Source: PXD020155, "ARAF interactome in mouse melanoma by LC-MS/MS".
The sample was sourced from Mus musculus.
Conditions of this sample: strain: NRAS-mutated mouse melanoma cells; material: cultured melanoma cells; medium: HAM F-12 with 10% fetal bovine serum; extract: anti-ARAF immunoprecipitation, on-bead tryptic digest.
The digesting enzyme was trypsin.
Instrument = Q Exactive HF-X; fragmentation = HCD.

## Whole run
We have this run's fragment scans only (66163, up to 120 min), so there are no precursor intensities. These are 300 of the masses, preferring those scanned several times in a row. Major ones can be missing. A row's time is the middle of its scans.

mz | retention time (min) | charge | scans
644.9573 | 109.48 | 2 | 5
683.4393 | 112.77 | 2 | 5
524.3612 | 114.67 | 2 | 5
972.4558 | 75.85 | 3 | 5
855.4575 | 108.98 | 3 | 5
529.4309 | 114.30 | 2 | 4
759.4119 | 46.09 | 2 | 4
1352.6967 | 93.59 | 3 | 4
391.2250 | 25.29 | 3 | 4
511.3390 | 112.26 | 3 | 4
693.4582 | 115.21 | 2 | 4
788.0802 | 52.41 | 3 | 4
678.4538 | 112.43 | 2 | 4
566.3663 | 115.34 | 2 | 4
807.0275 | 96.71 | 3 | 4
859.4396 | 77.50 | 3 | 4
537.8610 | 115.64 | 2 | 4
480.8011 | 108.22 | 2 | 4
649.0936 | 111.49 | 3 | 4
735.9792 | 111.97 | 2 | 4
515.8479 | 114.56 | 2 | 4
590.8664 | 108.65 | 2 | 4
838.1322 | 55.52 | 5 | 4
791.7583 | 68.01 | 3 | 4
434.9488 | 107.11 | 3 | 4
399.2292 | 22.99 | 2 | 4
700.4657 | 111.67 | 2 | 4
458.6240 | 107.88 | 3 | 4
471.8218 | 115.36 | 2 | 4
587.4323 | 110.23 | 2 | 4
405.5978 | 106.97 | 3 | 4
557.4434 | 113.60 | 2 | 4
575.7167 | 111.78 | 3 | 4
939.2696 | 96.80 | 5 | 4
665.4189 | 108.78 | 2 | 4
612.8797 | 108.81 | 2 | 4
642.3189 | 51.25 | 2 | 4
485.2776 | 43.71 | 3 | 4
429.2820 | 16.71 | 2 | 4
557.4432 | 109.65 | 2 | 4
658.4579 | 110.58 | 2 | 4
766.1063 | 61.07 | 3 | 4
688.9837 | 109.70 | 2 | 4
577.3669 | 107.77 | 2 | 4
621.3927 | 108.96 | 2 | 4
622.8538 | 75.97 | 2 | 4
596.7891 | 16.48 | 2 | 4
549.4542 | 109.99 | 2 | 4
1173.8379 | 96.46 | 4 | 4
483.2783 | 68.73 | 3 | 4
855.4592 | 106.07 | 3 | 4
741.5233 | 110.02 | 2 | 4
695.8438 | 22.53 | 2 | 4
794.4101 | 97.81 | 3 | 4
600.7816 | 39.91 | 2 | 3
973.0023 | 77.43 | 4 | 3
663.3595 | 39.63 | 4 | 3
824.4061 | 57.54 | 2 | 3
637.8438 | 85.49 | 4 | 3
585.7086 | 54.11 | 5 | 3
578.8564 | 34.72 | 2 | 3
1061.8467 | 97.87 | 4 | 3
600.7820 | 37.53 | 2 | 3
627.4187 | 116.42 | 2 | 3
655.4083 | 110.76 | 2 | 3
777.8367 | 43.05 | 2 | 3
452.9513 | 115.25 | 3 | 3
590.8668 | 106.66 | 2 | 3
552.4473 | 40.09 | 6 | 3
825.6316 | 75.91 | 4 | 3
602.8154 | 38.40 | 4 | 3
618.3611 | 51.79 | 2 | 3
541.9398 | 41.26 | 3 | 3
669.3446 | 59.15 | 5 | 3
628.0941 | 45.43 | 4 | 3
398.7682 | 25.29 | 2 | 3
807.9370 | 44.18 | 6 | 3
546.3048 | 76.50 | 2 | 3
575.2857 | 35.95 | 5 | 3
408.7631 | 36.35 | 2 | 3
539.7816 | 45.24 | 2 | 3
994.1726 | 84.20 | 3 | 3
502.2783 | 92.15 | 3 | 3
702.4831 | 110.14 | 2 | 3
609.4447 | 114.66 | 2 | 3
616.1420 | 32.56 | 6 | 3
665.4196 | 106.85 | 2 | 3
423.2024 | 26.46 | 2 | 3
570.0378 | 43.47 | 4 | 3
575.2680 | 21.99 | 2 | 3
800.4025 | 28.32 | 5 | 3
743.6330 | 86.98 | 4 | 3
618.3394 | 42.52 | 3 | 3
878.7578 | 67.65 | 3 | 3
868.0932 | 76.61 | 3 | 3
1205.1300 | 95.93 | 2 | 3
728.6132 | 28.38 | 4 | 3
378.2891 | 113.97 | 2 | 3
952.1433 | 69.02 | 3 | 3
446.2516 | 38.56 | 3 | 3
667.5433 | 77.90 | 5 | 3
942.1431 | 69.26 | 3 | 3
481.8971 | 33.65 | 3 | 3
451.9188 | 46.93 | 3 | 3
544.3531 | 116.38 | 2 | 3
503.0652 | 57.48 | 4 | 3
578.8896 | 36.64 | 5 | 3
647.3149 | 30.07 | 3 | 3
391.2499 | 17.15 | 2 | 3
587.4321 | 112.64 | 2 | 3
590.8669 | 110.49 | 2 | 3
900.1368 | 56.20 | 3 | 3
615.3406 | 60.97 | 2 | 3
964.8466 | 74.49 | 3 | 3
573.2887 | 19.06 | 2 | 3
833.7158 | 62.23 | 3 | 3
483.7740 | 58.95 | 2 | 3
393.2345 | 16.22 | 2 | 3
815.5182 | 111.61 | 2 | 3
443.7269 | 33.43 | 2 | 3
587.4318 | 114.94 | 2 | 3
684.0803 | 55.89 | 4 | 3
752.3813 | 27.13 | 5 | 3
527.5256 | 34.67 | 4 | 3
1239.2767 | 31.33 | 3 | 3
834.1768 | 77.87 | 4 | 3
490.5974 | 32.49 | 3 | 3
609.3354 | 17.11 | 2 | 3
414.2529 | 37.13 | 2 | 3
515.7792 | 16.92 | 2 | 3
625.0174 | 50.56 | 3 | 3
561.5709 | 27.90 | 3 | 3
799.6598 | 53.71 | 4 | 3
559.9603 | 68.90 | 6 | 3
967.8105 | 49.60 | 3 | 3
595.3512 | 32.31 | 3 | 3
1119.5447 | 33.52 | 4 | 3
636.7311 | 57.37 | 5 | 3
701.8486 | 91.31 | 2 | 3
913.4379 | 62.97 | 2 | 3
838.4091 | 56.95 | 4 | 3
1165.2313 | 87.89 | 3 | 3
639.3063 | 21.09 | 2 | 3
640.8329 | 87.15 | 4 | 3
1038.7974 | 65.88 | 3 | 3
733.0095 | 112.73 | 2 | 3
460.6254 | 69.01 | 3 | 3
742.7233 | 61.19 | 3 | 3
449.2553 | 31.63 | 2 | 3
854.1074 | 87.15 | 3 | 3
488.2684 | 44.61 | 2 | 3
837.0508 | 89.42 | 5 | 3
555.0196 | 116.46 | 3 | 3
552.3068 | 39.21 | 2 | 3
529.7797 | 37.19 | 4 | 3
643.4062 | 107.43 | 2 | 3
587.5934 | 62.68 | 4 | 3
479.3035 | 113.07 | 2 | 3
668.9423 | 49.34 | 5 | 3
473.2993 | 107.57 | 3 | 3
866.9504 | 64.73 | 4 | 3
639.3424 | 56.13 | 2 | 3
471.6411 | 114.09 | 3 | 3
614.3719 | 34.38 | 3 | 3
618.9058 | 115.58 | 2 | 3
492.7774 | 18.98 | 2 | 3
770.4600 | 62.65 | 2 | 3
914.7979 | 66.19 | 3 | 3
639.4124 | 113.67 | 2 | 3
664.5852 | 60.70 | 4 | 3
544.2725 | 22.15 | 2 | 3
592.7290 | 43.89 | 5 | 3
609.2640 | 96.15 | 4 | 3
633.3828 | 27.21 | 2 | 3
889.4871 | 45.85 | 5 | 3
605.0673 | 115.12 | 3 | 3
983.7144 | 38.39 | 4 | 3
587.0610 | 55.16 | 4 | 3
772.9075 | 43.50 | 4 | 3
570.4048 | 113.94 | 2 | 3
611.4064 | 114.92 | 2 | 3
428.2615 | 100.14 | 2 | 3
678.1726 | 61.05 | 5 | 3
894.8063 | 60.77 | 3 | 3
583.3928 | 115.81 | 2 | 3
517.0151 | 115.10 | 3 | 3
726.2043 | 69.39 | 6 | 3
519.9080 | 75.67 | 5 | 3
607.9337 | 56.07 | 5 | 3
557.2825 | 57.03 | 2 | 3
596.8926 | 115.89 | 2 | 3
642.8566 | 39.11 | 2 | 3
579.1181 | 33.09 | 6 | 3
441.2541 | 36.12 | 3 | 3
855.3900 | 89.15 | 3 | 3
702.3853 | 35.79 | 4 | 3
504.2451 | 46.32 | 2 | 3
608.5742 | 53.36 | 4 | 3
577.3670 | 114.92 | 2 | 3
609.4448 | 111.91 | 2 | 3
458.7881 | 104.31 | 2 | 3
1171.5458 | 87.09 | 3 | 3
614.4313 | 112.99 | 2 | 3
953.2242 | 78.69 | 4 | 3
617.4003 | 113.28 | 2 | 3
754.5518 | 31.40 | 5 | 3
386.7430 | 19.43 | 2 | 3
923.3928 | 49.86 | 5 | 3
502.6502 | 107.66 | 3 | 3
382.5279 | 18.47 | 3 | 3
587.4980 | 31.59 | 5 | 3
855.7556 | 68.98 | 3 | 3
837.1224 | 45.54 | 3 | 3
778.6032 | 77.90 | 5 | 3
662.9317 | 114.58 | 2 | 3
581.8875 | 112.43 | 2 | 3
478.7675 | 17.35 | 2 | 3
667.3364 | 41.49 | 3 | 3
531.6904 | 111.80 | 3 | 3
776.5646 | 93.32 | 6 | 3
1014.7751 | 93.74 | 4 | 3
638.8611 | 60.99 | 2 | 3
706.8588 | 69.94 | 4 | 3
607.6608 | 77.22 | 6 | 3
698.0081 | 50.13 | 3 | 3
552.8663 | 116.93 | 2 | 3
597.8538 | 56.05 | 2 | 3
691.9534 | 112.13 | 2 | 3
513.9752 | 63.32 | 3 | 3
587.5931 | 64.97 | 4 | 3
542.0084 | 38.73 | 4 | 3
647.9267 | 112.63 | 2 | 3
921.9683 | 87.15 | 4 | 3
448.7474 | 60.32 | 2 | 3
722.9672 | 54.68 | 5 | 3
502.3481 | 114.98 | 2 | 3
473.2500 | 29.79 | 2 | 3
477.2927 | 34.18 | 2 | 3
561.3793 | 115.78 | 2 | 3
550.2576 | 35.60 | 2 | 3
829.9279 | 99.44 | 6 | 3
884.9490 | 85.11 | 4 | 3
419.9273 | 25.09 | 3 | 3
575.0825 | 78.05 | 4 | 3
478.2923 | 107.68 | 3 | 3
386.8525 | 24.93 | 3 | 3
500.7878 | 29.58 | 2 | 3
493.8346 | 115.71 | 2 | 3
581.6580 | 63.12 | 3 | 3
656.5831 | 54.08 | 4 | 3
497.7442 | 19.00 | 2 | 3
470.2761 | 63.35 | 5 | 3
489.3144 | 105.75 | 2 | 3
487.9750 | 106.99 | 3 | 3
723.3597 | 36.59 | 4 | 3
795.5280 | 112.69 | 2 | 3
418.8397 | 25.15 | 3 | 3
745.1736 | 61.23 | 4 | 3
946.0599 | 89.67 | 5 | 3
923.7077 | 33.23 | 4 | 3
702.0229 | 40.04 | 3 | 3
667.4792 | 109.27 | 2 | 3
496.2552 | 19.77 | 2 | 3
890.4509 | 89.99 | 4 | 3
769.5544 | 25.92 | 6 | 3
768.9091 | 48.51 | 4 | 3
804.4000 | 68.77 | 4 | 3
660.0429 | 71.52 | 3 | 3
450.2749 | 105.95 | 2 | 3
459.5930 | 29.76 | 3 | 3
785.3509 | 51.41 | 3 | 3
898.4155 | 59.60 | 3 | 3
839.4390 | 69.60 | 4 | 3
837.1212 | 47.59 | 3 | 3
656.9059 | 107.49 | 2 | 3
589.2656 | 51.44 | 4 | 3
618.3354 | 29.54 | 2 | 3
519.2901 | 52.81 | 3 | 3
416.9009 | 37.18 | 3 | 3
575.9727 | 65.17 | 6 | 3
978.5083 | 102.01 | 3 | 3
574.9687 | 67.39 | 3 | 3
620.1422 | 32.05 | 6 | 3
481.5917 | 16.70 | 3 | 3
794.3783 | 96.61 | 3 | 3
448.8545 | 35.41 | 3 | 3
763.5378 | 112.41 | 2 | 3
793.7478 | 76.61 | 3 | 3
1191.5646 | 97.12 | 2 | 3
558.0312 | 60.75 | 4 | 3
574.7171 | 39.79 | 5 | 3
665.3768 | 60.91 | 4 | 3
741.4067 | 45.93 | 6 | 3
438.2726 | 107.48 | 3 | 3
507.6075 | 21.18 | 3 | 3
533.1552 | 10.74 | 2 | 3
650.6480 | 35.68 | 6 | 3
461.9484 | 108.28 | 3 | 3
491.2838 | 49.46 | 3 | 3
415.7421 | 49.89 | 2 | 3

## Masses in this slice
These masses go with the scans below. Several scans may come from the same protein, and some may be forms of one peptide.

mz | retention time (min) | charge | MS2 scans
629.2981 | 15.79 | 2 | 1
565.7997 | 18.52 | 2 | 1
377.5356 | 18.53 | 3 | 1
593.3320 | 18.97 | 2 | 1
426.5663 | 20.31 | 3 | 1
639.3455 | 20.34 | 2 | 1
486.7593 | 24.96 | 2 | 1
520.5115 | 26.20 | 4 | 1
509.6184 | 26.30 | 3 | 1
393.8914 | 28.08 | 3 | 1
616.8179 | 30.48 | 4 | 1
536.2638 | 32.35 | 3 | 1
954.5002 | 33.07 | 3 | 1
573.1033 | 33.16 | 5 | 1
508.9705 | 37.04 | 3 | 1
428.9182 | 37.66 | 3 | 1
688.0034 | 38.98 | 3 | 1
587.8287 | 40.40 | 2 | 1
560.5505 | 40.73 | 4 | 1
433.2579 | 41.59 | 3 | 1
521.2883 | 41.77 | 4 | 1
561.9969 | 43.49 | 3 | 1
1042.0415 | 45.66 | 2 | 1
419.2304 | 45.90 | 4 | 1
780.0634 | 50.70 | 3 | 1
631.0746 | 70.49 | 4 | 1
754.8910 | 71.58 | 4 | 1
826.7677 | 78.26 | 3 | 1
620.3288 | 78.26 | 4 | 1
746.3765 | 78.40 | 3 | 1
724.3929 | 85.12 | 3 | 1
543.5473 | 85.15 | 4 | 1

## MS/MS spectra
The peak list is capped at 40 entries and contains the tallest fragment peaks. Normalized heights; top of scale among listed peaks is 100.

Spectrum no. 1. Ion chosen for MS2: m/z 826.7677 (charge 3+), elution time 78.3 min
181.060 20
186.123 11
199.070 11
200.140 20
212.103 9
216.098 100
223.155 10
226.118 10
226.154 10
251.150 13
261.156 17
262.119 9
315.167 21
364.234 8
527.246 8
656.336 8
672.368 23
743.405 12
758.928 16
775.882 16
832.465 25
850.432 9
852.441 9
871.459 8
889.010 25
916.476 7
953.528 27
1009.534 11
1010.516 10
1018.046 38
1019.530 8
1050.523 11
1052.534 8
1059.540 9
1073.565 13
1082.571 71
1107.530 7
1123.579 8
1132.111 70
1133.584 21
Ranking: {"SQVEEELFSVRVQMEELGKLK": "good, 90%"}
Ion assignments: {"758.928": "y13(2+)", "832.465": "y14(2+)", "889.010": "y15(2+)", "953.528": "y16(2+)", "1018.046": "y17(2+)", "1082.571": "y18(2+)", "1132.111": "y19(2+)", "216.098": "b2", "315.167": "b3", "1009.534": "y17-NH3(2+)", "1073.565": "y18-H2O(2+)", "1123.579": "y19-NH3(2+)", "199.070": "b2-NH3", "186.123": "int(GK)"}

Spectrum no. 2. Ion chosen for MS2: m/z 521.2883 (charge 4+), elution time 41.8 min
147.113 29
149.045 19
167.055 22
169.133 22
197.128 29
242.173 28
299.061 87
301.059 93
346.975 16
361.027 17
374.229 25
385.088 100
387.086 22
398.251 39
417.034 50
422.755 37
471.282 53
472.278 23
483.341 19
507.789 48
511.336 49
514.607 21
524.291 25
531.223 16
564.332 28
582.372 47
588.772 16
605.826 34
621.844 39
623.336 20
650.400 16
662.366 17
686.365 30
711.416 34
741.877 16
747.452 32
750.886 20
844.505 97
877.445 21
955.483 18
Ranking: {"LRQLAEEDLAQQRALAEK": "firm, 99%"}
Ion assignments: {"147.113": "y1", "507.789": "y9(2+)", "564.332": "y10(2+)", "621.844": "y11(2+)", "686.365": "y12(2+)", "750.886": "y13(2+)", "398.251": "b3", "511.336": "b4", "582.372": "b5", "711.416": "b6", "955.483": "b8", "741.877": "y13-H2O(2+)", "483.341": "a4"}

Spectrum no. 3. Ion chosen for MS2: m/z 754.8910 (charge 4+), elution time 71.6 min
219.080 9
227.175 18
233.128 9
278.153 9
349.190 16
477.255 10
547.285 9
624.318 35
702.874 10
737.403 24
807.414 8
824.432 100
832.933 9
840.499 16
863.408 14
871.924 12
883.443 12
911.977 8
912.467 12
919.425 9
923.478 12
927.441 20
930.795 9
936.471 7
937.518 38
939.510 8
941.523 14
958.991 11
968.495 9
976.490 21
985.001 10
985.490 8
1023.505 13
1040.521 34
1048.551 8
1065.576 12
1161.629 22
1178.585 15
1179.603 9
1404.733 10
Ranking: {"LLSAERAVTGYKDPYTGEQISLFQAMK": "firm, 99%"}
Ion assignments: {"278.153": "y2", "349.190": "y3", "477.255": "y4", "624.318": "y5", "737.403": "y6", "824.432": "y7", "937.518": "y8", "1065.576": "y9", "930.795": "y25(3+)", "968.495": "y26(3+)", "227.175": "b2", "840.499": "b8", "1161.629": "b11", "1404.733": "b13", "702.874": "b13(2+)", "832.933": "b15(2+)", "911.977": "b17(2+)", "976.490": "b18(2+)", "1040.521": "b19(2+)", "807.414": "y7-NH3", "1048.551": "y9-NH3"}

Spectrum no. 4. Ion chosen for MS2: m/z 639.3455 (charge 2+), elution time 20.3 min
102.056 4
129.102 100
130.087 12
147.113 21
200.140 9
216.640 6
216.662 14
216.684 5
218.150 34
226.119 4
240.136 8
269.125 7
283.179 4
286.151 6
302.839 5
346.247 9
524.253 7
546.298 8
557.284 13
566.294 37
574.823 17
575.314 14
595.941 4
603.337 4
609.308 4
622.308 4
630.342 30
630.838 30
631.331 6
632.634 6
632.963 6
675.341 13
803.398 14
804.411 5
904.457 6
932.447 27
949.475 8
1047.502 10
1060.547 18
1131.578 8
Ranking: {"ERFIEQEKAK": "firm, 99%"}
Ion assignments: {"147.113": "y1", "218.150": "y2", "346.247": "y3", "603.337": "y5", "574.823": "y9(2+)", "286.151": "b2", "546.298": "b4", "675.341": "b5", "803.398": "b6", "932.447": "b7", "1060.547": "b8", "1131.578": "b9", "566.294": "b9(2+)", "129.102": "y1-H2O", "130.087": "y1-NH3", "200.140": "y2-H2O", "269.125": "b2-NH3", "557.284": "b9-H2O(2+)", "102.056": "a1", "904.457": "a7", "630.342": "prec-H2O(2+)", "630.838": "prec-NH3(2+)"}

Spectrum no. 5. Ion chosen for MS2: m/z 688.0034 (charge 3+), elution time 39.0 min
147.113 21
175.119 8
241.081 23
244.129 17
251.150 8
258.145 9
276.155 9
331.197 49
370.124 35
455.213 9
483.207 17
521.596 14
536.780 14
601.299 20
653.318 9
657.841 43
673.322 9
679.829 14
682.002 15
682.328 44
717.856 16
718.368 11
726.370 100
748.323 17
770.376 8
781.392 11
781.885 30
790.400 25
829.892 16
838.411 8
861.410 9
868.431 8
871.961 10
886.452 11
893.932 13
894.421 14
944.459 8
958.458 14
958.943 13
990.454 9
Ranking: {"[-17.0265]-QEELQHLEQQRQQQEK": "firm, 99%"}
Ion assignments: {"147.113": "y1", "276.155": "y2", "536.780": "y8(2+)", "601.299": "y9(2+)", "657.841": "y10(2+)", "726.370": "y11(2+)", "790.400": "y12(2+)", "241.081": "b2", "370.124": "b3", "483.207": "b4", "748.323": "b6", "861.410": "b7", "990.454": "b8", "829.892": "b13(2+)", "893.932": "b14(2+)", "258.145": "y2-H2O", "717.856": "y11-NH3(2+)", "781.392": "y12-H2O(2+)", "781.885": "y12-NH3(2+)", "455.213": "a4", "682.002": "prec-H2O(3+)", "682.328": "prec-NH3(3+)", "251.150": "int(HL)"}

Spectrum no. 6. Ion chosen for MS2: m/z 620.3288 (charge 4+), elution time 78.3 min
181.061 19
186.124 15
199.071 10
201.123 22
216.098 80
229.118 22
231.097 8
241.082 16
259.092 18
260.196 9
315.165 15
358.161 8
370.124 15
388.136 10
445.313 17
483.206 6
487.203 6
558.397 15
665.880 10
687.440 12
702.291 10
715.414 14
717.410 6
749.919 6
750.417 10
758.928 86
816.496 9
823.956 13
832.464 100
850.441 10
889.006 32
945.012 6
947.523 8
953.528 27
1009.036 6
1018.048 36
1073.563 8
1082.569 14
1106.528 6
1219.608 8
Same neutral mass as scan 1, in a different charge state and at about the same time. The peaks in common include that scan's b2, b3, y13(2+), y14(2+), y15(2+), y16(2+), y17(2+) and y18(2+).
Ranking: {"SQVEEELFSVRVQMEELGKLK": "firm, 99%"}
Ion assignments: {"260.196": "y2", "445.313": "y4", "558.397": "y5", "687.440": "y6", "947.523": "y8", "665.880": "y11(2+)", "715.414": "y12(2+)", "758.928": "y13(2+)", "832.464": "y14(2+)", "889.006": "y15(2+)", "953.528": "y16(2+)", "1018.048": "y17(2+)", "1082.569": "y18(2+)", "216.098": "b2", "315.165": "b3", "702.291": "b6", "749.919": "y13-H2O(2+)", "750.417": "y13-NH3(2+)", "823.956": "y14-NH3(2+)", "945.012": "y16-NH3(2+)", "1009.036": "y17-H2O(2+)", "1073.563": "y18-H2O(2+)", "199.071": "b2-NH3", "186.124": "int(GK)", "201.123": "int(VE-CO)", "229.118": "int(VE)", "231.097": "int(EE-CO)", "241.082": "int(EE-H2O)", "259.092": "int(EE)", "358.161": "int(VEE)", "370.124": "int(EEE-H2O)", "388.136": "int(EEE)", "487.203": "int(VEEE)"}

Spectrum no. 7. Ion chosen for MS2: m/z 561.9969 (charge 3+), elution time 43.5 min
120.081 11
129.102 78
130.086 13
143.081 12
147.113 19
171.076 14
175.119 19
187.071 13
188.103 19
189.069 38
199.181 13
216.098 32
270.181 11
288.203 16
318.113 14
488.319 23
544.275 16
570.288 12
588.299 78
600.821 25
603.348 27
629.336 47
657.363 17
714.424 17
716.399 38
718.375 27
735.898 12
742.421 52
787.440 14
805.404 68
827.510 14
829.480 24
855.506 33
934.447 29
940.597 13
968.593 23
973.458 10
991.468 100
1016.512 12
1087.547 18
Ranking: {"GRSSIAGLLLKPTNEK": "good, 90%"}
Ion assignments: {"147.113": "y1", "588.299": "y5", "716.399": "y6", "829.480": "y7", "629.336": "b7", "742.421": "b8", "855.506": "b9", "968.593": "b10", "129.102": "y1-H2O", "130.086": "y1-NH3", "570.288": "y5-H2O", "714.424": "a8", "827.510": "a9", "940.597": "a10"}
Another precursor seems to contribute: MGESDDSILR (2+, m/z 561.76): y1 175.119, b2 189.069, y2 288.203, b3 318.113, y4 488.319, y5 603.348, y6 718.375, y7 805.404, y8 934.447, y9 991.468

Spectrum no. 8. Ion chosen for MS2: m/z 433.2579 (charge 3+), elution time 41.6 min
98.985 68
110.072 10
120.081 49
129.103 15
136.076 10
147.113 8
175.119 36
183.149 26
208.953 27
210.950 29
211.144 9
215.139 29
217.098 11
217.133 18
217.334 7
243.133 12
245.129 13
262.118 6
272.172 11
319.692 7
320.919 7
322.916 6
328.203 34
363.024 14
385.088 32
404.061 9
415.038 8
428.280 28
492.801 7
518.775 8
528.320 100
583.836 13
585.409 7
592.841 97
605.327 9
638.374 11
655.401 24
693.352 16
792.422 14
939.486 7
Ranking: {"IEAENRALILR": "firm, 99%"}
Ion assignments: {"175.119": "y1", "585.409": "y5", "428.280": "y7(2+)", "492.801": "y8(2+)", "528.320": "y9(2+)", "592.841": "y10(2+)", "243.133": "b2", "583.836": "y10-H2O(2+)", "215.139": "a2"}

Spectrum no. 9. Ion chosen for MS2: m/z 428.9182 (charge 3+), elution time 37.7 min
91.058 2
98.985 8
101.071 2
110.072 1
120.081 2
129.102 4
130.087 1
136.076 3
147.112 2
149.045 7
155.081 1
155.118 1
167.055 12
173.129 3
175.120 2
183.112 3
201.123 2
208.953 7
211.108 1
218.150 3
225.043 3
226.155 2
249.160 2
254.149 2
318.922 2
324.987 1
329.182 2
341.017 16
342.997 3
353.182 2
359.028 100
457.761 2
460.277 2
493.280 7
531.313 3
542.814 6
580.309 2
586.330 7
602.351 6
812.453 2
Ranking: {"LSVAAQEAARLR": "good, 90%"}
Ion assignments: {"175.120": "y1", "457.761": "y8(2+)", "493.280": "y9(2+)", "542.814": "y10(2+)", "586.330": "y11(2+)", "201.123": "b2", "183.112": "b2-H2O", "173.129": "a2", "101.071": "Q immonium"}

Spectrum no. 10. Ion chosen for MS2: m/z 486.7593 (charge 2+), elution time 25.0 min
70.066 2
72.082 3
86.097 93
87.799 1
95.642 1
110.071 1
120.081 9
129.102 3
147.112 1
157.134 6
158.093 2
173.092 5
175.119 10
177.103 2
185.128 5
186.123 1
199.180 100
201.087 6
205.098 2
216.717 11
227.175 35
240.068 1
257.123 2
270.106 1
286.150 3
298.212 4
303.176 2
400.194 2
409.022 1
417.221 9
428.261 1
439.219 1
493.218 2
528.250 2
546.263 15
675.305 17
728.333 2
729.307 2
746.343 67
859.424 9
Ranking: {"LLAEENQR": "firm, 99%"}
Ion assignments: {"175.119": "y1", "303.176": "y2", "417.221": "y3", "546.263": "y4", "675.305": "y5", "746.343": "y6", "859.424": "y7", "227.175": "b2", "298.212": "b3", "158.093": "y1-NH3", "286.150": "y2-NH3", "400.194": "y3-NH3", "528.250": "y4-H2O", "728.333": "y6-H2O", "199.180": "a2", "157.134": "int(LA-CO)", "173.092": "int(AE-CO)", "185.128": "int(LA)", "201.087": "int(AE)", "86.097": "L/I immonium"}

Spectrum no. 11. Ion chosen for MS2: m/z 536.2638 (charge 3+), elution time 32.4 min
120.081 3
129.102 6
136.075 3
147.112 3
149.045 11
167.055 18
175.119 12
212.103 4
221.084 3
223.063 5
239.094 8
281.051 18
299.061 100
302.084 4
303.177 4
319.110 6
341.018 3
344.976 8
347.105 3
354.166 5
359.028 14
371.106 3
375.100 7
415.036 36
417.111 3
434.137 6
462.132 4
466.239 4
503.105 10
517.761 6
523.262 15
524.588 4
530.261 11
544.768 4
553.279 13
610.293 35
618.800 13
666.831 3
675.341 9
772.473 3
Ranking: {"QELMASMEEARRR": "good, 90%"}
Ion assignments: {"175.119": "y1", "517.761": "y8(2+)", "553.279": "y9(2+)", "618.800": "y10(2+)", "675.341": "y11(2+)", "544.768": "y9-NH3(2+)", "666.831": "y11-NH3(2+)", "354.166": "b3-NH3", "530.261": "prec-H2O(3+)"}

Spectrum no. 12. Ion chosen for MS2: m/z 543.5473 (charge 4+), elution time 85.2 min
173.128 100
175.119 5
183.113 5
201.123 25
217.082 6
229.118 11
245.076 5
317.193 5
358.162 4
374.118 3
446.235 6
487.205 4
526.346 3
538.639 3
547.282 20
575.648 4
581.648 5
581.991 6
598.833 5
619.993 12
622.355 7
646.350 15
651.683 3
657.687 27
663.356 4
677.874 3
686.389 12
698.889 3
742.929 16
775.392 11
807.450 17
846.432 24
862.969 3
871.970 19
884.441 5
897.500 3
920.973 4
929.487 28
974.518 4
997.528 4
Ranking: {"SILDEELQRLKAEVTEAAR": "firm, 99%"}
Ion assignments: {"175.119": "y1", "317.193": "y3", "446.235": "y4", "547.282": "y5", "646.350": "y6", "775.392": "y7", "846.432": "y8", "974.518": "y9", "622.355": "y11(2+)", "686.389": "y12(2+)", "742.929": "y13(2+)", "807.450": "y14(2+)", "538.639": "y14(3+)", "871.970": "y15(2+)", "581.648": "y15(3+)", "929.487": "y16(2+)", "619.993": "y16(3+)", "657.687": "y17(3+)", "201.123": "b2", "698.889": "b12(2+)", "677.874": "y12-NH3(2+)", "862.969": "y15-H2O(2+)", "920.973": "y16-NH3(2+)", "183.113": "b2-H2O", "173.128": "a2", "217.082": "int(DE-CO)", "229.118": "int(LD)", "245.076": "int(DE)", "358.162": "int(LDE)", "374.118": "int(DEE)", "487.205": "int(LDEE)", "526.346": "int(QRLK)"}

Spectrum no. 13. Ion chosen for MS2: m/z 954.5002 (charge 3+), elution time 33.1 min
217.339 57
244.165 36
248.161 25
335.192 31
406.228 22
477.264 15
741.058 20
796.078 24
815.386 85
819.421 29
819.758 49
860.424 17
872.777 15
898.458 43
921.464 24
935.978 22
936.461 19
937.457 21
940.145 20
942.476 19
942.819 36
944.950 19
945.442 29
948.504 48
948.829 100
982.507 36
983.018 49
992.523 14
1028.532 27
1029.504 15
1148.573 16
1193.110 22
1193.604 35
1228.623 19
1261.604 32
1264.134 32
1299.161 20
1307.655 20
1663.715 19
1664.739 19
Ranking: {"LQRLEEEHRAALAHSEIATTQAASTK": "good, 90%"}
Ion assignments: {"248.161": "y2", "335.192": "y3", "406.228": "y4", "477.264": "y5", "982.507": "y19(2+)", "898.458": "b7", "935.978": "b16(2+)", "992.523": "b17(2+)", "1193.110": "b21(2+)", "1228.623": "b22(2+)", "1264.134": "b23(2+)", "1307.655": "b24(2+)", "819.421": "b14-NH3(2+)", "1299.161": "b24-NH3(2+)", "948.504": "prec-H2O(3+)", "948.829": "prec-NH3(3+)", "1193.604": "b21(2+)+i"}

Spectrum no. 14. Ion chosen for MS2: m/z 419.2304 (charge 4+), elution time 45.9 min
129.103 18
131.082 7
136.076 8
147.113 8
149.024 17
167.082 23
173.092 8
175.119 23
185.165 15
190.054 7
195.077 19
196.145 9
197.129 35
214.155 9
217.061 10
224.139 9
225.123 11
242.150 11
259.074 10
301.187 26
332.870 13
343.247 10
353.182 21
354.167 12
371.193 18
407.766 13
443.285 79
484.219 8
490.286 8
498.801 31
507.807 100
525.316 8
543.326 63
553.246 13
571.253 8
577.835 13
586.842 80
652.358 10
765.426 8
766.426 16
Ranking: {"QLEMSAEAERLKLR": "firm, 99%"}
Ion assignments: {"175.119": "y1", "343.247": "y5(2+)", "407.766": "y6(2+)", "443.285": "y7(2+)", "507.807": "y8(2+)", "543.326": "y9(2+)", "586.842": "y10(2+)", "652.358": "y11(2+)", "242.150": "b2", "371.193": "b3", "498.801": "y8-H2O(2+)", "577.835": "y10-H2O(2+)", "224.139": "b2-H2O", "225.123": "b2-NH3", "353.182": "b3-H2O", "354.167": "b3-NH3", "484.219": "b4-H2O", "571.253": "b5-H2O", "214.155": "a2"}

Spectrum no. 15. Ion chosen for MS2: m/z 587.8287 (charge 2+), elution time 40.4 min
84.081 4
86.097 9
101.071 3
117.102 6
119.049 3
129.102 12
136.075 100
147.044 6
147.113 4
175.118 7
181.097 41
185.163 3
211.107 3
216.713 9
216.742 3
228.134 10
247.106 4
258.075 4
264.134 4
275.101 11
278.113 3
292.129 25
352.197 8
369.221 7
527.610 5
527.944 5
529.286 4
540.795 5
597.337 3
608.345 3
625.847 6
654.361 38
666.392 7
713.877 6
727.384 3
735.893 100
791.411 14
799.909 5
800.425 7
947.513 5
Ranking: {"VQMEELGKLK": "tentative, 60%"}
Ion assignments: {"147.113": "y1", "947.513": "y8", "228.134": "b2", "129.102": "y1-H2O", "529.286": "y9-H2O(2+)", "211.107": "b2-NH3", "84.081": "K-NH3 immonium", "86.097": "L/I immonium", "101.071": "Q immonium"}

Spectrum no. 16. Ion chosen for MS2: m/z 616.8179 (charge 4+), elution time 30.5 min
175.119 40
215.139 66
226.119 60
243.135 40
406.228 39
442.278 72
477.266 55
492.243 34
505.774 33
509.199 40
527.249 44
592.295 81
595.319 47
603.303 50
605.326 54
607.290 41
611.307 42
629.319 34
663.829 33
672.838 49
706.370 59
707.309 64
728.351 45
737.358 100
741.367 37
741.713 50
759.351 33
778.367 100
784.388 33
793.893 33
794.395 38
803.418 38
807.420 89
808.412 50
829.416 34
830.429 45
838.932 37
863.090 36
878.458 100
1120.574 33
Relative to scan 13, this peptide measures about 397.24 Da lighter. Shared peaks include that scan's y4 and y5. Shifted by that mass, divided by the ion's charge: scan 13's b16(2+) to 737.358 (b13(2+) here), b17(2+) to 793.893 (b14(2+) here).
Ranking: {"LEEEHRAALAHSEIATTQAASTK": "firm, 99%"}
Ion assignments: {"406.228": "y4", "477.266": "y5", "605.326": "y6", "706.370": "y7", "807.420": "y8", "878.458": "y9", "741.367": "y21(3+)", "784.388": "y22(3+)", "243.135": "b2", "1120.574": "b10", "629.319": "b11(2+)", "672.838": "b12(2+)", "737.358": "b13(2+)", "793.893": "b14(2+)", "829.416": "b15(2+)", "663.829": "b12-H2O(2+)", "728.351": "b13-H2O(2+)", "215.139": "a2", "794.395": "b14(2+)+i"}

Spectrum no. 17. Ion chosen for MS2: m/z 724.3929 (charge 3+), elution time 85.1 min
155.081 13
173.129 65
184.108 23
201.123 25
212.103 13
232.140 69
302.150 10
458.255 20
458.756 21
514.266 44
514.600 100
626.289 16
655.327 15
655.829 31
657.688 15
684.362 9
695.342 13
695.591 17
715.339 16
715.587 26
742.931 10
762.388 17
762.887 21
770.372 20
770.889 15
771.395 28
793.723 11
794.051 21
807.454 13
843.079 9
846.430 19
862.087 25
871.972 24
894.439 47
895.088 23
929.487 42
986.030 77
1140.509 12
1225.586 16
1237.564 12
The same neutral mass as scan 12, in a different charge state and at about the same time. Shared peaks include that scan's b2, y8, y13(2+), y14(2+), y15(2+), y16(2+) and y17(3+).
Ranking: {"SILDEELQRLKAEVTEAAR": "good, 90%"}
Ion assignments: {"846.430": "y8", "742.931": "y13(2+)", "807.454": "y14(2+)", "871.972": "y15(2+)", "929.487": "y16(2+)", "986.030": "y17(2+)", "657.688": "y17(3+)", "201.123": "b2", "173.129": "a2"}

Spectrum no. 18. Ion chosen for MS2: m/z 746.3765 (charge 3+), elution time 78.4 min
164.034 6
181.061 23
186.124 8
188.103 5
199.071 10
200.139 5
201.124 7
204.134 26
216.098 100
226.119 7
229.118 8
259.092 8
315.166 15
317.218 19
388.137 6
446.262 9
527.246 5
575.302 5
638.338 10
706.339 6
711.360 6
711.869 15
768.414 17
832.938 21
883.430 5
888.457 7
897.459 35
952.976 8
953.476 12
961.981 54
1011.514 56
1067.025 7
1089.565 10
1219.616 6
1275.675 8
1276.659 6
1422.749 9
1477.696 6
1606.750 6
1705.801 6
Against scan 1, the neutral mass is about 241.17 Da lighter. Recurring here: that scan's b2 and b3. Moved by the same mass, divided by the ion's charge: that scan's y13(2+) to 638.338 (y11(2+) here), y14(2+) to 711.869 (y12(2+) here), y15(2+) to 768.414 (y13(2+) here), y16(2+) to 832.938 (y14(2+) here), y17(2+) to 897.459 (y15(2+) here).
Ranking: {"SQVEEELFSVRVQMEELGK": "firm, 99%"}
Ion assignments: {"204.134": "y2", "317.218": "y3", "446.262": "y4", "575.302": "y5", "706.339": "y6", "1089.565": "y9", "1275.675": "y11", "638.338": "y11(2+)", "1422.749": "y12", "711.869": "y12(2+)", "768.414": "y13(2+)", "832.938": "y14(2+)", "897.459": "y15(2+)", "961.981": "y16(2+)", "1011.514": "y17(2+)", "216.098": "b2", "315.166": "b3", "186.124": "y2-H2O", "888.457": "y15-H2O(2+)", "952.976": "y16-H2O(2+)", "953.476": "y16-NH3(2+)", "1067.025": "y18-NH3(2+)", "199.071": "b2-NH3", "188.103": "a2", "201.124": "int(VE-CO)", "229.118": "int(VE)", "259.092": "int(EE)", "388.137": "int(EEE)"}

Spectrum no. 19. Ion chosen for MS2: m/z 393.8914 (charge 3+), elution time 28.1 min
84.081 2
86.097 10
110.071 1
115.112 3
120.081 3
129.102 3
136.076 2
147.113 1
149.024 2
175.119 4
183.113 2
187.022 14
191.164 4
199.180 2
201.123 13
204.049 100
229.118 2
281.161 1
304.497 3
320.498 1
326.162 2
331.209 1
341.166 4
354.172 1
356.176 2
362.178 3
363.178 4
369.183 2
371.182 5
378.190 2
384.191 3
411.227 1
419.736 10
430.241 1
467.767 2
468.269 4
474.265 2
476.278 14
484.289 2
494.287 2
Ranking: {"DLIVRDHGVR": "firm, 99%"}
Ion assignments: {"175.119": "y1", "331.209": "y3", "468.269": "y4", "419.736": "y7(2+)", "476.278": "y8(2+)", "229.118": "b2", "467.767": "y8-NH3(2+)", "201.123": "a2", "484.289": "int(IVRD)", "86.097": "L/I immonium", "110.071": "H immonium"}

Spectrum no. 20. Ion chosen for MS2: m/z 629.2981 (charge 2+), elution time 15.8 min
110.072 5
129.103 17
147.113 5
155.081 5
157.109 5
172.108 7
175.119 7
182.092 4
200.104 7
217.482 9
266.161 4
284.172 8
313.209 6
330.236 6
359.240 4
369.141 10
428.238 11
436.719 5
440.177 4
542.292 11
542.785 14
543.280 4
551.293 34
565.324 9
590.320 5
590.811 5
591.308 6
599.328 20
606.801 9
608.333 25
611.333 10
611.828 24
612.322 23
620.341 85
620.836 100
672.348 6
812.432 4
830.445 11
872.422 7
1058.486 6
Ranking: {"QAADAEMEKHK": "good, 90%"}
Ion assignments: {"147.113": "y1", "284.172": "y2", "672.348": "y5", "872.422": "y7", "436.719": "y7(2+)", "1058.486": "y9", "200.104": "b2", "129.103": "y1-H2O", "266.161": "y2-H2O", "182.092": "b2-H2O", "369.141": "b4-NH3", "440.177": "b5-NH3", "172.108": "a2", "110.072": "H immonium"}

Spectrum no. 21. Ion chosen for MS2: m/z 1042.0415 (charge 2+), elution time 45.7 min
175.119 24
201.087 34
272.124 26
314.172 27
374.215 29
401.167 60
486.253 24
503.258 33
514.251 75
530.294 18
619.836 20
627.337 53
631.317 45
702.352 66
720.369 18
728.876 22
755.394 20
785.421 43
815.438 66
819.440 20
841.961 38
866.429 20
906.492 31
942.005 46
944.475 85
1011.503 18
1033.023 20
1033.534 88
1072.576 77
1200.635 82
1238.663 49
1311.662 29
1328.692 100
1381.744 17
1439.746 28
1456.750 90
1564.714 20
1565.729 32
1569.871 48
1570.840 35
Ranking: {"AEAELLQQQKELAQEQAR": "firm, 99%"}
Ion assignments: {"175.119": "y1", "374.215": "y3", "503.258": "y4", "631.317": "y5", "702.352": "y6", "815.438": "y7", "944.475": "y8", "1072.576": "y9", "1200.635": "y10", "1328.692": "y11", "1456.750": "y12", "728.876": "y12(2+)", "785.421": "y13(2+)", "841.961": "y14(2+)", "906.492": "y15(2+)", "942.005": "y16(2+)", "201.087": "b2", "272.124": "b3", "401.167": "b4", "514.251": "b5", "627.337": "b6", "755.394": "b7", "1011.503": "b9", "1381.744": "b12", "1311.662": "y11-NH3", "720.369": "y12-NH3(2+)", "866.429": "b8-NH3", "486.253": "a5", "1033.534": "prec-NH3(2+)", "314.172": "int(AEL)"}

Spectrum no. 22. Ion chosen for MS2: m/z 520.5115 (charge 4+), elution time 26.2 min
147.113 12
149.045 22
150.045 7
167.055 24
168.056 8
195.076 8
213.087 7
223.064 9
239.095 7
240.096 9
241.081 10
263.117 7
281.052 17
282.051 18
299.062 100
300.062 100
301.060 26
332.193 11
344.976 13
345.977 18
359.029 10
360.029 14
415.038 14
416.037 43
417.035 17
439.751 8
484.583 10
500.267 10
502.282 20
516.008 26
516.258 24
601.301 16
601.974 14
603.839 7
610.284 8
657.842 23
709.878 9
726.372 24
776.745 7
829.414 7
Compared with scan 5, this peptide measures about 17.03 Da heavier. Shared peaks include that scan's y1, y9(2+), y10(2+) and y11(2+).
Ranking: {"QEELQHLEQQRQQQEK": "good, 90%"}
Ion assignments: {"147.113": "y1", "601.301": "y9(2+)", "657.842": "y10(2+)", "726.372": "y11(2+)", "484.583": "y11(3+)", "240.096": "b2-H2O", "241.081": "b2-NH3", "610.284": "b5-H2O", "829.414": "b13-H2O(2+)", "516.008": "prec-H2O(4+)", "516.258": "prec-NH3(4+)"}

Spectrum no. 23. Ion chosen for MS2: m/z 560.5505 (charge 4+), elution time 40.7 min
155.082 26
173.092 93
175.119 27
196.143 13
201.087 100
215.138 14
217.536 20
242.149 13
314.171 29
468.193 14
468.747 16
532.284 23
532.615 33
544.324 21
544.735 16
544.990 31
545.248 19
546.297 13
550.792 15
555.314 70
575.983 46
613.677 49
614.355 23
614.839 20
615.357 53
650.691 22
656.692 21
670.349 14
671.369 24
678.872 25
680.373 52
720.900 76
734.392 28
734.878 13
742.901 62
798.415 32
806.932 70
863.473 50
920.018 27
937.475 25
Compared with scan 21, the neutral mass is about 156.10 Da heavier. The peaks in common include scan 21's b2 and y1. Shifted by that mass, divided by the ion's charge: scan 21's y12(2+) to 806.932 (y13(2+) here), y13(2+) to 863.473 (y14(2+) here), y14(2+) to 920.018 (y15(2+) here).
Ranking: {"AEAELLQQQKELAQEQARR": "firm, 99%"}
Ion assignments: {"175.119": "y1", "550.792": "y9(2+)", "614.839": "y10(2+)", "678.872": "y11(2+)", "742.901": "y12(2+)", "806.932": "y13(2+)", "863.473": "y14(2+)", "575.983": "y14(3+)", "920.018": "y15(2+)", "613.677": "y15(3+)", "656.692": "y16(3+)", "680.373": "y17(3+)", "201.087": "b2", "670.349": "y11-NH3(2+)", "734.392": "y12-NH3(2+)", "798.415": "y13-NH3(2+)", "173.092": "a2", "242.149": "int(LQ)", "314.171": "int(AEL)"}

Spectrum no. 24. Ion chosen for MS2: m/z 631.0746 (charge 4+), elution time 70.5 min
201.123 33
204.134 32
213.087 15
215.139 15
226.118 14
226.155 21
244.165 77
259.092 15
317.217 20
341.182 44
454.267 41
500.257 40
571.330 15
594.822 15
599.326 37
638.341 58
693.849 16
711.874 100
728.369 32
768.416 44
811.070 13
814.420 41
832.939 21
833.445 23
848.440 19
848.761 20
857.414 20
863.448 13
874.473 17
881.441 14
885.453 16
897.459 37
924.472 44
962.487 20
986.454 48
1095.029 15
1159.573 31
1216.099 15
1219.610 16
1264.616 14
Compared with scan 18, the neutral mass is about 284.16 Da heavier. The peaks in common include scan 18's y2, y3, y11(2+), y12(2+), y13(2+), y14(2+) and y15(2+). Shifted by that mass: scan 18's b2 to 500.257 (b4 here), b3 to 599.326 (b5 here).
Ranking: {"QRSQVEEELFSVRVQMEELGK": "firm, 99%"}
Ion assignments: {"204.134": "y2", "317.217": "y3", "594.822": "y10(2+)", "638.341": "y11(2+)", "711.874": "y12(2+)", "768.416": "y13(2+)", "832.939": "y14(2+)", "897.459": "y15(2+)", "500.257": "b4", "599.326": "b5", "728.369": "b6", "857.414": "b7", "986.454": "b8", "1159.573": "b19(2+)", "571.330": "a5", "259.092": "int(EE)", "833.445": "y14(2+)+i"}

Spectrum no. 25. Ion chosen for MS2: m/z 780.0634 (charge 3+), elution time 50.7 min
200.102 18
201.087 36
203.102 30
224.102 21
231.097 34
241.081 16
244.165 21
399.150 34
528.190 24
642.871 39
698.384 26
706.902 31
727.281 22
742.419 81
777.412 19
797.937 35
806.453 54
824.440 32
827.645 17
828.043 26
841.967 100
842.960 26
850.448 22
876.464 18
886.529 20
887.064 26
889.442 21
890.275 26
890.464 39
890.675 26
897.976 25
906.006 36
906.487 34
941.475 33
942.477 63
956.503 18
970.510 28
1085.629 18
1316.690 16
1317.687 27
Ranking: {"[-17.0265]-QSAEEQAQAQAQAQAAAEKLRK": "good, 90%"}
Ion assignments: {"886.529": "y8", "1085.629": "y10", "642.871": "y12(2+)", "706.902": "y13(2+)", "742.419": "y14(2+)", "806.453": "y15(2+)", "841.967": "y16(2+)", "906.006": "y17(2+)", "970.510": "y18(2+)", "399.150": "b4", "528.190": "b5", "727.281": "b7", "698.384": "y13-NH3(2+)", "797.937": "y15-NH3(2+)", "200.102": "int(QA)", "201.087": "int(AE)"}

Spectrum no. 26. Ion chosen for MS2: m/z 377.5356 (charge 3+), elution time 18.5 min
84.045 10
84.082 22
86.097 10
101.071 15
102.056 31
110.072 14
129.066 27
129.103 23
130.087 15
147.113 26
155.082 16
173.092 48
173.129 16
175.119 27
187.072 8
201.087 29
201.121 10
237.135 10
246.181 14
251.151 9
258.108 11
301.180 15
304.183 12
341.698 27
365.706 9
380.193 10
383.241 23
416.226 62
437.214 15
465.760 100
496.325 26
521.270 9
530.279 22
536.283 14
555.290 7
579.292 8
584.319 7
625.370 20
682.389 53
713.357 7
Ranking: {"AEVTEAARQR": "firm, 99%"}
Ion assignments: {"175.119": "y1", "301.180": "y5(2+)", "365.706": "y6(2+)", "416.226": "y7(2+)", "465.760": "y8(2+)", "530.279": "y9(2+)", "201.087": "b2", "173.092": "a2", "84.045": "E-H2O immonium", "101.071": "Q immonium", "102.056": "E immonium"}
Another precursor seems to contribute: AGEIHVK (2+, m/z 377.22): b2 129.066, y1 147.113, y2 246.181, b3 258.108, y3 383.241, y4 496.325, y5 625.370, y6 682.389

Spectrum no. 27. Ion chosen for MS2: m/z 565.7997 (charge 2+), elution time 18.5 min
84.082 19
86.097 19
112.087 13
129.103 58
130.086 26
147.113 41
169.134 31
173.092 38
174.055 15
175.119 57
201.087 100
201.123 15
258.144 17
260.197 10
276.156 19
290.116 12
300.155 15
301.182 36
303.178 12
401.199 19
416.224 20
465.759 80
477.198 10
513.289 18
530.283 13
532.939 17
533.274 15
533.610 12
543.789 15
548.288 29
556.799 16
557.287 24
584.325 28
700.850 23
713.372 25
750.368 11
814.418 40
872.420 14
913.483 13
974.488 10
The same neutral mass as scan 26, in a different charge state and at about the same time. Shared peaks include scan 26's b2, y1, y5(2+), y7(2+), y8(2+) and y9(2+).
Ranking: {"AEVTEAARQR": "firm, 99%"}
Ion assignments: {"175.119": "y1", "303.178": "y2", "301.182": "y5(2+)", "416.224": "y7(2+)", "465.759": "y8(2+)", "530.283": "y9(2+)", "201.087": "b2", "300.155": "b3", "401.199": "b4", "513.289": "y4-NH3", "584.325": "y5-NH3", "713.372": "y6-NH3", "814.418": "y7-NH3", "913.483": "y8-NH3", "173.092": "a2", "556.799": "prec-H2O(2+)", "557.287": "prec-NH3(2+)", "201.123": "int(VT)", "112.087": "R-NH3 immonium"}

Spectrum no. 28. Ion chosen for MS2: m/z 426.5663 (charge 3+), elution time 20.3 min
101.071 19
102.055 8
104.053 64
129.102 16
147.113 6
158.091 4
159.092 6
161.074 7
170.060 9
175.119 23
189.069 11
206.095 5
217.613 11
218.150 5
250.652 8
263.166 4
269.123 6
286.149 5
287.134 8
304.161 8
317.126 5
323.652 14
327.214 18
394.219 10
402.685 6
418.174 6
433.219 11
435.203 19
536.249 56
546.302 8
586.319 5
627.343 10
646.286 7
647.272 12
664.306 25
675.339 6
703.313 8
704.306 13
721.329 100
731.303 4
Same neutral mass as scan 4, at another charge and at about the same time. The peaks in common include scan 4's b2, b4, b5, y1 and y2.
Ranking: {"ERFIEQEKAK": "good, 90%"}
Ion assignments: {"147.113": "y1", "218.150": "y2", "286.149": "b2", "433.219": "b3", "546.302": "b4", "675.339": "b5", "129.102": "y1-H2O", "586.319": "y5-NH3", "269.123": "b2-NH3", "102.055": "a1", "101.071": "Q immonium"}
Another precursor seems to contribute: MGQTMER (2+, m/z 426.69): y1 175.119, b2 189.069, y2 304.161, b3 317.126, b4 418.174, y3 435.203, y4 536.249, y5 664.306, y6 721.329

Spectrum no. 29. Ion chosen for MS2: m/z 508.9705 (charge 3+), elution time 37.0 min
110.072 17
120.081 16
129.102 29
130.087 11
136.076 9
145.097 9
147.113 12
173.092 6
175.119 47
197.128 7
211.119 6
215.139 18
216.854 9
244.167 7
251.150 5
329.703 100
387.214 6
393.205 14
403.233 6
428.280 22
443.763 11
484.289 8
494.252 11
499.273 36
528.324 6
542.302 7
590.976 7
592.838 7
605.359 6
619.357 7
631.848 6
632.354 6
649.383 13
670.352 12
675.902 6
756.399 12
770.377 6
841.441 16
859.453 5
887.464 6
Compared with scan 8, this peptide measures about 227.14 Da heavier. Recurring here: scan 8's y1, y7(2+), y9(2+) and y10(2+).
Ranking: {"ARIEAENRALILR": "firm, 99%"}
Ion assignments: {"175.119": "y1", "428.280": "y7(2+)", "528.324": "y9(2+)", "592.838": "y10(2+)", "649.383": "y11(2+)", "670.352": "b6", "619.357": "b11(2+)", "675.902": "b12(2+)", "484.289": "y8-NH3(2+)", "211.119": "b2-NH3"}

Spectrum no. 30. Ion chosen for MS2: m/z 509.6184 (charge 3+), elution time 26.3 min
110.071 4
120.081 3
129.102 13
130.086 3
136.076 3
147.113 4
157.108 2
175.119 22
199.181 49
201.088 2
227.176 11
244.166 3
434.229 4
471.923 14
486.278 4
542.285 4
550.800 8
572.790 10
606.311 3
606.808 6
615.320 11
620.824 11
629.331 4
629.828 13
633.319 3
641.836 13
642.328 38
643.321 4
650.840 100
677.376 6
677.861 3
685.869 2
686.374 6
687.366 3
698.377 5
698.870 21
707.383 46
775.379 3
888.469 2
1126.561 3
Ranking: {"LLAEENQRLRER": "firm, 99%"}
Ion assignments: {"175.119": "y1", "486.278": "y7(2+)", "550.800": "y8(2+)", "615.320": "y9(2+)", "650.840": "y10(2+)", "434.229": "y10(3+)", "707.383": "y11(2+)", "471.923": "y11(3+)", "227.176": "b2", "157.108": "y1-H2O", "542.285": "y8-NH3(2+)", "606.311": "y9-H2O(2+)", "606.808": "y9-NH3(2+)", "641.836": "y10-H2O(2+)", "642.328": "y10-NH3(2+)", "698.377": "y11-H2O(2+)", "698.870": "y11-NH3(2+)", "199.181": "a2", "201.088": "int(AE)"}

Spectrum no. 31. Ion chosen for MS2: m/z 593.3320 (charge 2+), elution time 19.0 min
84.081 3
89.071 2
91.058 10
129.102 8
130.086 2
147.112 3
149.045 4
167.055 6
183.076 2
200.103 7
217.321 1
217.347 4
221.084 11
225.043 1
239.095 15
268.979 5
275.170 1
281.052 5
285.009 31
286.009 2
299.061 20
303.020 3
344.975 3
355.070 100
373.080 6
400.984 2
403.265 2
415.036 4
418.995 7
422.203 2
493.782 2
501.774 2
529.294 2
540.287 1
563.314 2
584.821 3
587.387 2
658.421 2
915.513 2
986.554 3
Ranking: {"AQAEQAALKQK": "good, 90%"}
Ion assignments: {"147.112": "y1", "275.170": "y2", "403.265": "y3", "587.387": "y5", "658.421": "y6", "915.513": "y8", "986.554": "y9", "493.782": "y9(2+)", "200.103": "b2", "129.102": "y1-H2O", "130.086": "y1-NH3", "183.076": "b2-NH3", "584.821": "prec-NH3(2+)", "84.081": "K-NH3 immonium"}

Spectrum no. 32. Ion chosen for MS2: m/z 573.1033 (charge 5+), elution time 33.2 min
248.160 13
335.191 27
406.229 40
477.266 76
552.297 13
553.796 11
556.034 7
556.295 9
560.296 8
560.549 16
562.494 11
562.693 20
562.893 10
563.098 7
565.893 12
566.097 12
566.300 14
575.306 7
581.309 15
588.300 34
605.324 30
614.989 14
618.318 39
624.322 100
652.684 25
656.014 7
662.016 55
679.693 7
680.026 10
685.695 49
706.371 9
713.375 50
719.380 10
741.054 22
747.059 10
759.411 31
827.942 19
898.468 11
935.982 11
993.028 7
The same neutral mass as scan 13, at another charge and at about the same time. The peaks in common include scan 13's b7, b16(2+), y2, y3, y4 and y5.
Ranking: {"LQRLEEEHRAALAHSEIATTQAASTK": "firm, 99%"}
Ion assignments: {"248.160": "y2", "335.191": "y3", "406.229": "y4", "477.266": "y5", "605.324": "y6", "706.371": "y7", "898.468": "b7", "759.411": "b13(2+)", "827.942": "b14(2+)", "552.297": "b14(3+)", "581.309": "b15(3+)", "935.982": "b16(2+)", "624.322": "b16(3+)", "662.016": "b17(3+)", "685.695": "b18(3+)", "719.380": "b19(3+)", "588.300": "y6-NH3"}

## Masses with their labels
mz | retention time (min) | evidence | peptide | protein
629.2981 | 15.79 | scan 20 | QAADAEMEKHK | Plec
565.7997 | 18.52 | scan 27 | AEVTEAARQR | Plec
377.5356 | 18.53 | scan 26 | AEVTEAARQR | Plec
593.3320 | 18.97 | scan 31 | AQAEQAALKQK | Plec
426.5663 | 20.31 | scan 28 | ERFIEQEKAK | Plec
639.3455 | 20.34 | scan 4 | ERFIEQEKAK | Plec
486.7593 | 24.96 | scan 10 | LLAEENQR | Plec
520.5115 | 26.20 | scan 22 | QEELQHLEQQRQQQEK | Plec
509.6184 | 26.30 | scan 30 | LLAEENQRLRER | Plec
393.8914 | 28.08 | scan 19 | DLIVRDHGVR | Plec
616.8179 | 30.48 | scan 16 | LEEEHRAALAHSEIATTQAASTK | Plec
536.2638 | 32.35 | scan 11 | QELMASMEEARRR | Plec
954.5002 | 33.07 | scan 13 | LQRLEEEHRAALAHSEIATTQAASTK | Plec
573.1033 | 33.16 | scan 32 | LQRLEEEHRAALAHSEIATTQAASTK | Plec
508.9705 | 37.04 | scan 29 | ARIEAENRALILR | Plec
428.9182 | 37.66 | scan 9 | LSVAAQEAARLR | Plec
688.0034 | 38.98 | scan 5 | [-17.0265]-QEELQHLEQQRQQQEK | Plec
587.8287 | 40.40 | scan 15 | VQMEELGKLK (uncertain) | Plec, if the peptide is right
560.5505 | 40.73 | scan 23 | AEAELLQQQKELAQEQARR | Plec
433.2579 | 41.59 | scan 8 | IEAENRALILR | Plec
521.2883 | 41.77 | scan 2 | LRQLAEEDLAQQRALAEK | Plec
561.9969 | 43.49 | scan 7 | GRSSIAGLLLKPTNEK | Plec
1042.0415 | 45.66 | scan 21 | AEAELLQQQKELAQEQAR | Plec
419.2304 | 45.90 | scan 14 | QLEMSAEAERLKLR | Plec
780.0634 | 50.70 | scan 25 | [-17.0265]-QSAEEQAQAQAQAQAAAEKLRK | Plec
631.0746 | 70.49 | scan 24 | QRSQVEEELFSVRVQMEELGK | Plec
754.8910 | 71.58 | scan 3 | LLSAERAVTGYKDPYTGEQISLFQAMK | Plec
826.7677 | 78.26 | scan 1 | SQVEEELFSVRVQMEELGKLK | Plec
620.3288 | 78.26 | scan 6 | SQVEEELFSVRVQMEELGKLK | Plec
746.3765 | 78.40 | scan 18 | SQVEEELFSVRVQMEELGK | Plec
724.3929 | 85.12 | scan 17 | SILDEELQRLKAEVTEAAR | Plec
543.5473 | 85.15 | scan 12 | SILDEELQRLKAEVTEAAR | Plec

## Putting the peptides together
- Scans 1, 2, 3, 4, 5, 6, 7, 8, 9, 10, 11, 12, 13, 14, 16, 17, 18, 19, 20, 21, 22, 23, 24, 25, 26, 27, 28, 29, 30, 31 and 32: 25 peptides of Plectin (Plec, Q9QXS1). These scans cover residues 2264-2285, 2295-2316, 2348-2402, 2428-2455, 2472-2490, 2520-2533, 2651-2660, 2691-2703, 2715-2768, 2838-2853, 2911-2937 and 2939-2948 of its 4691 residues. Scan 15 may belong here too.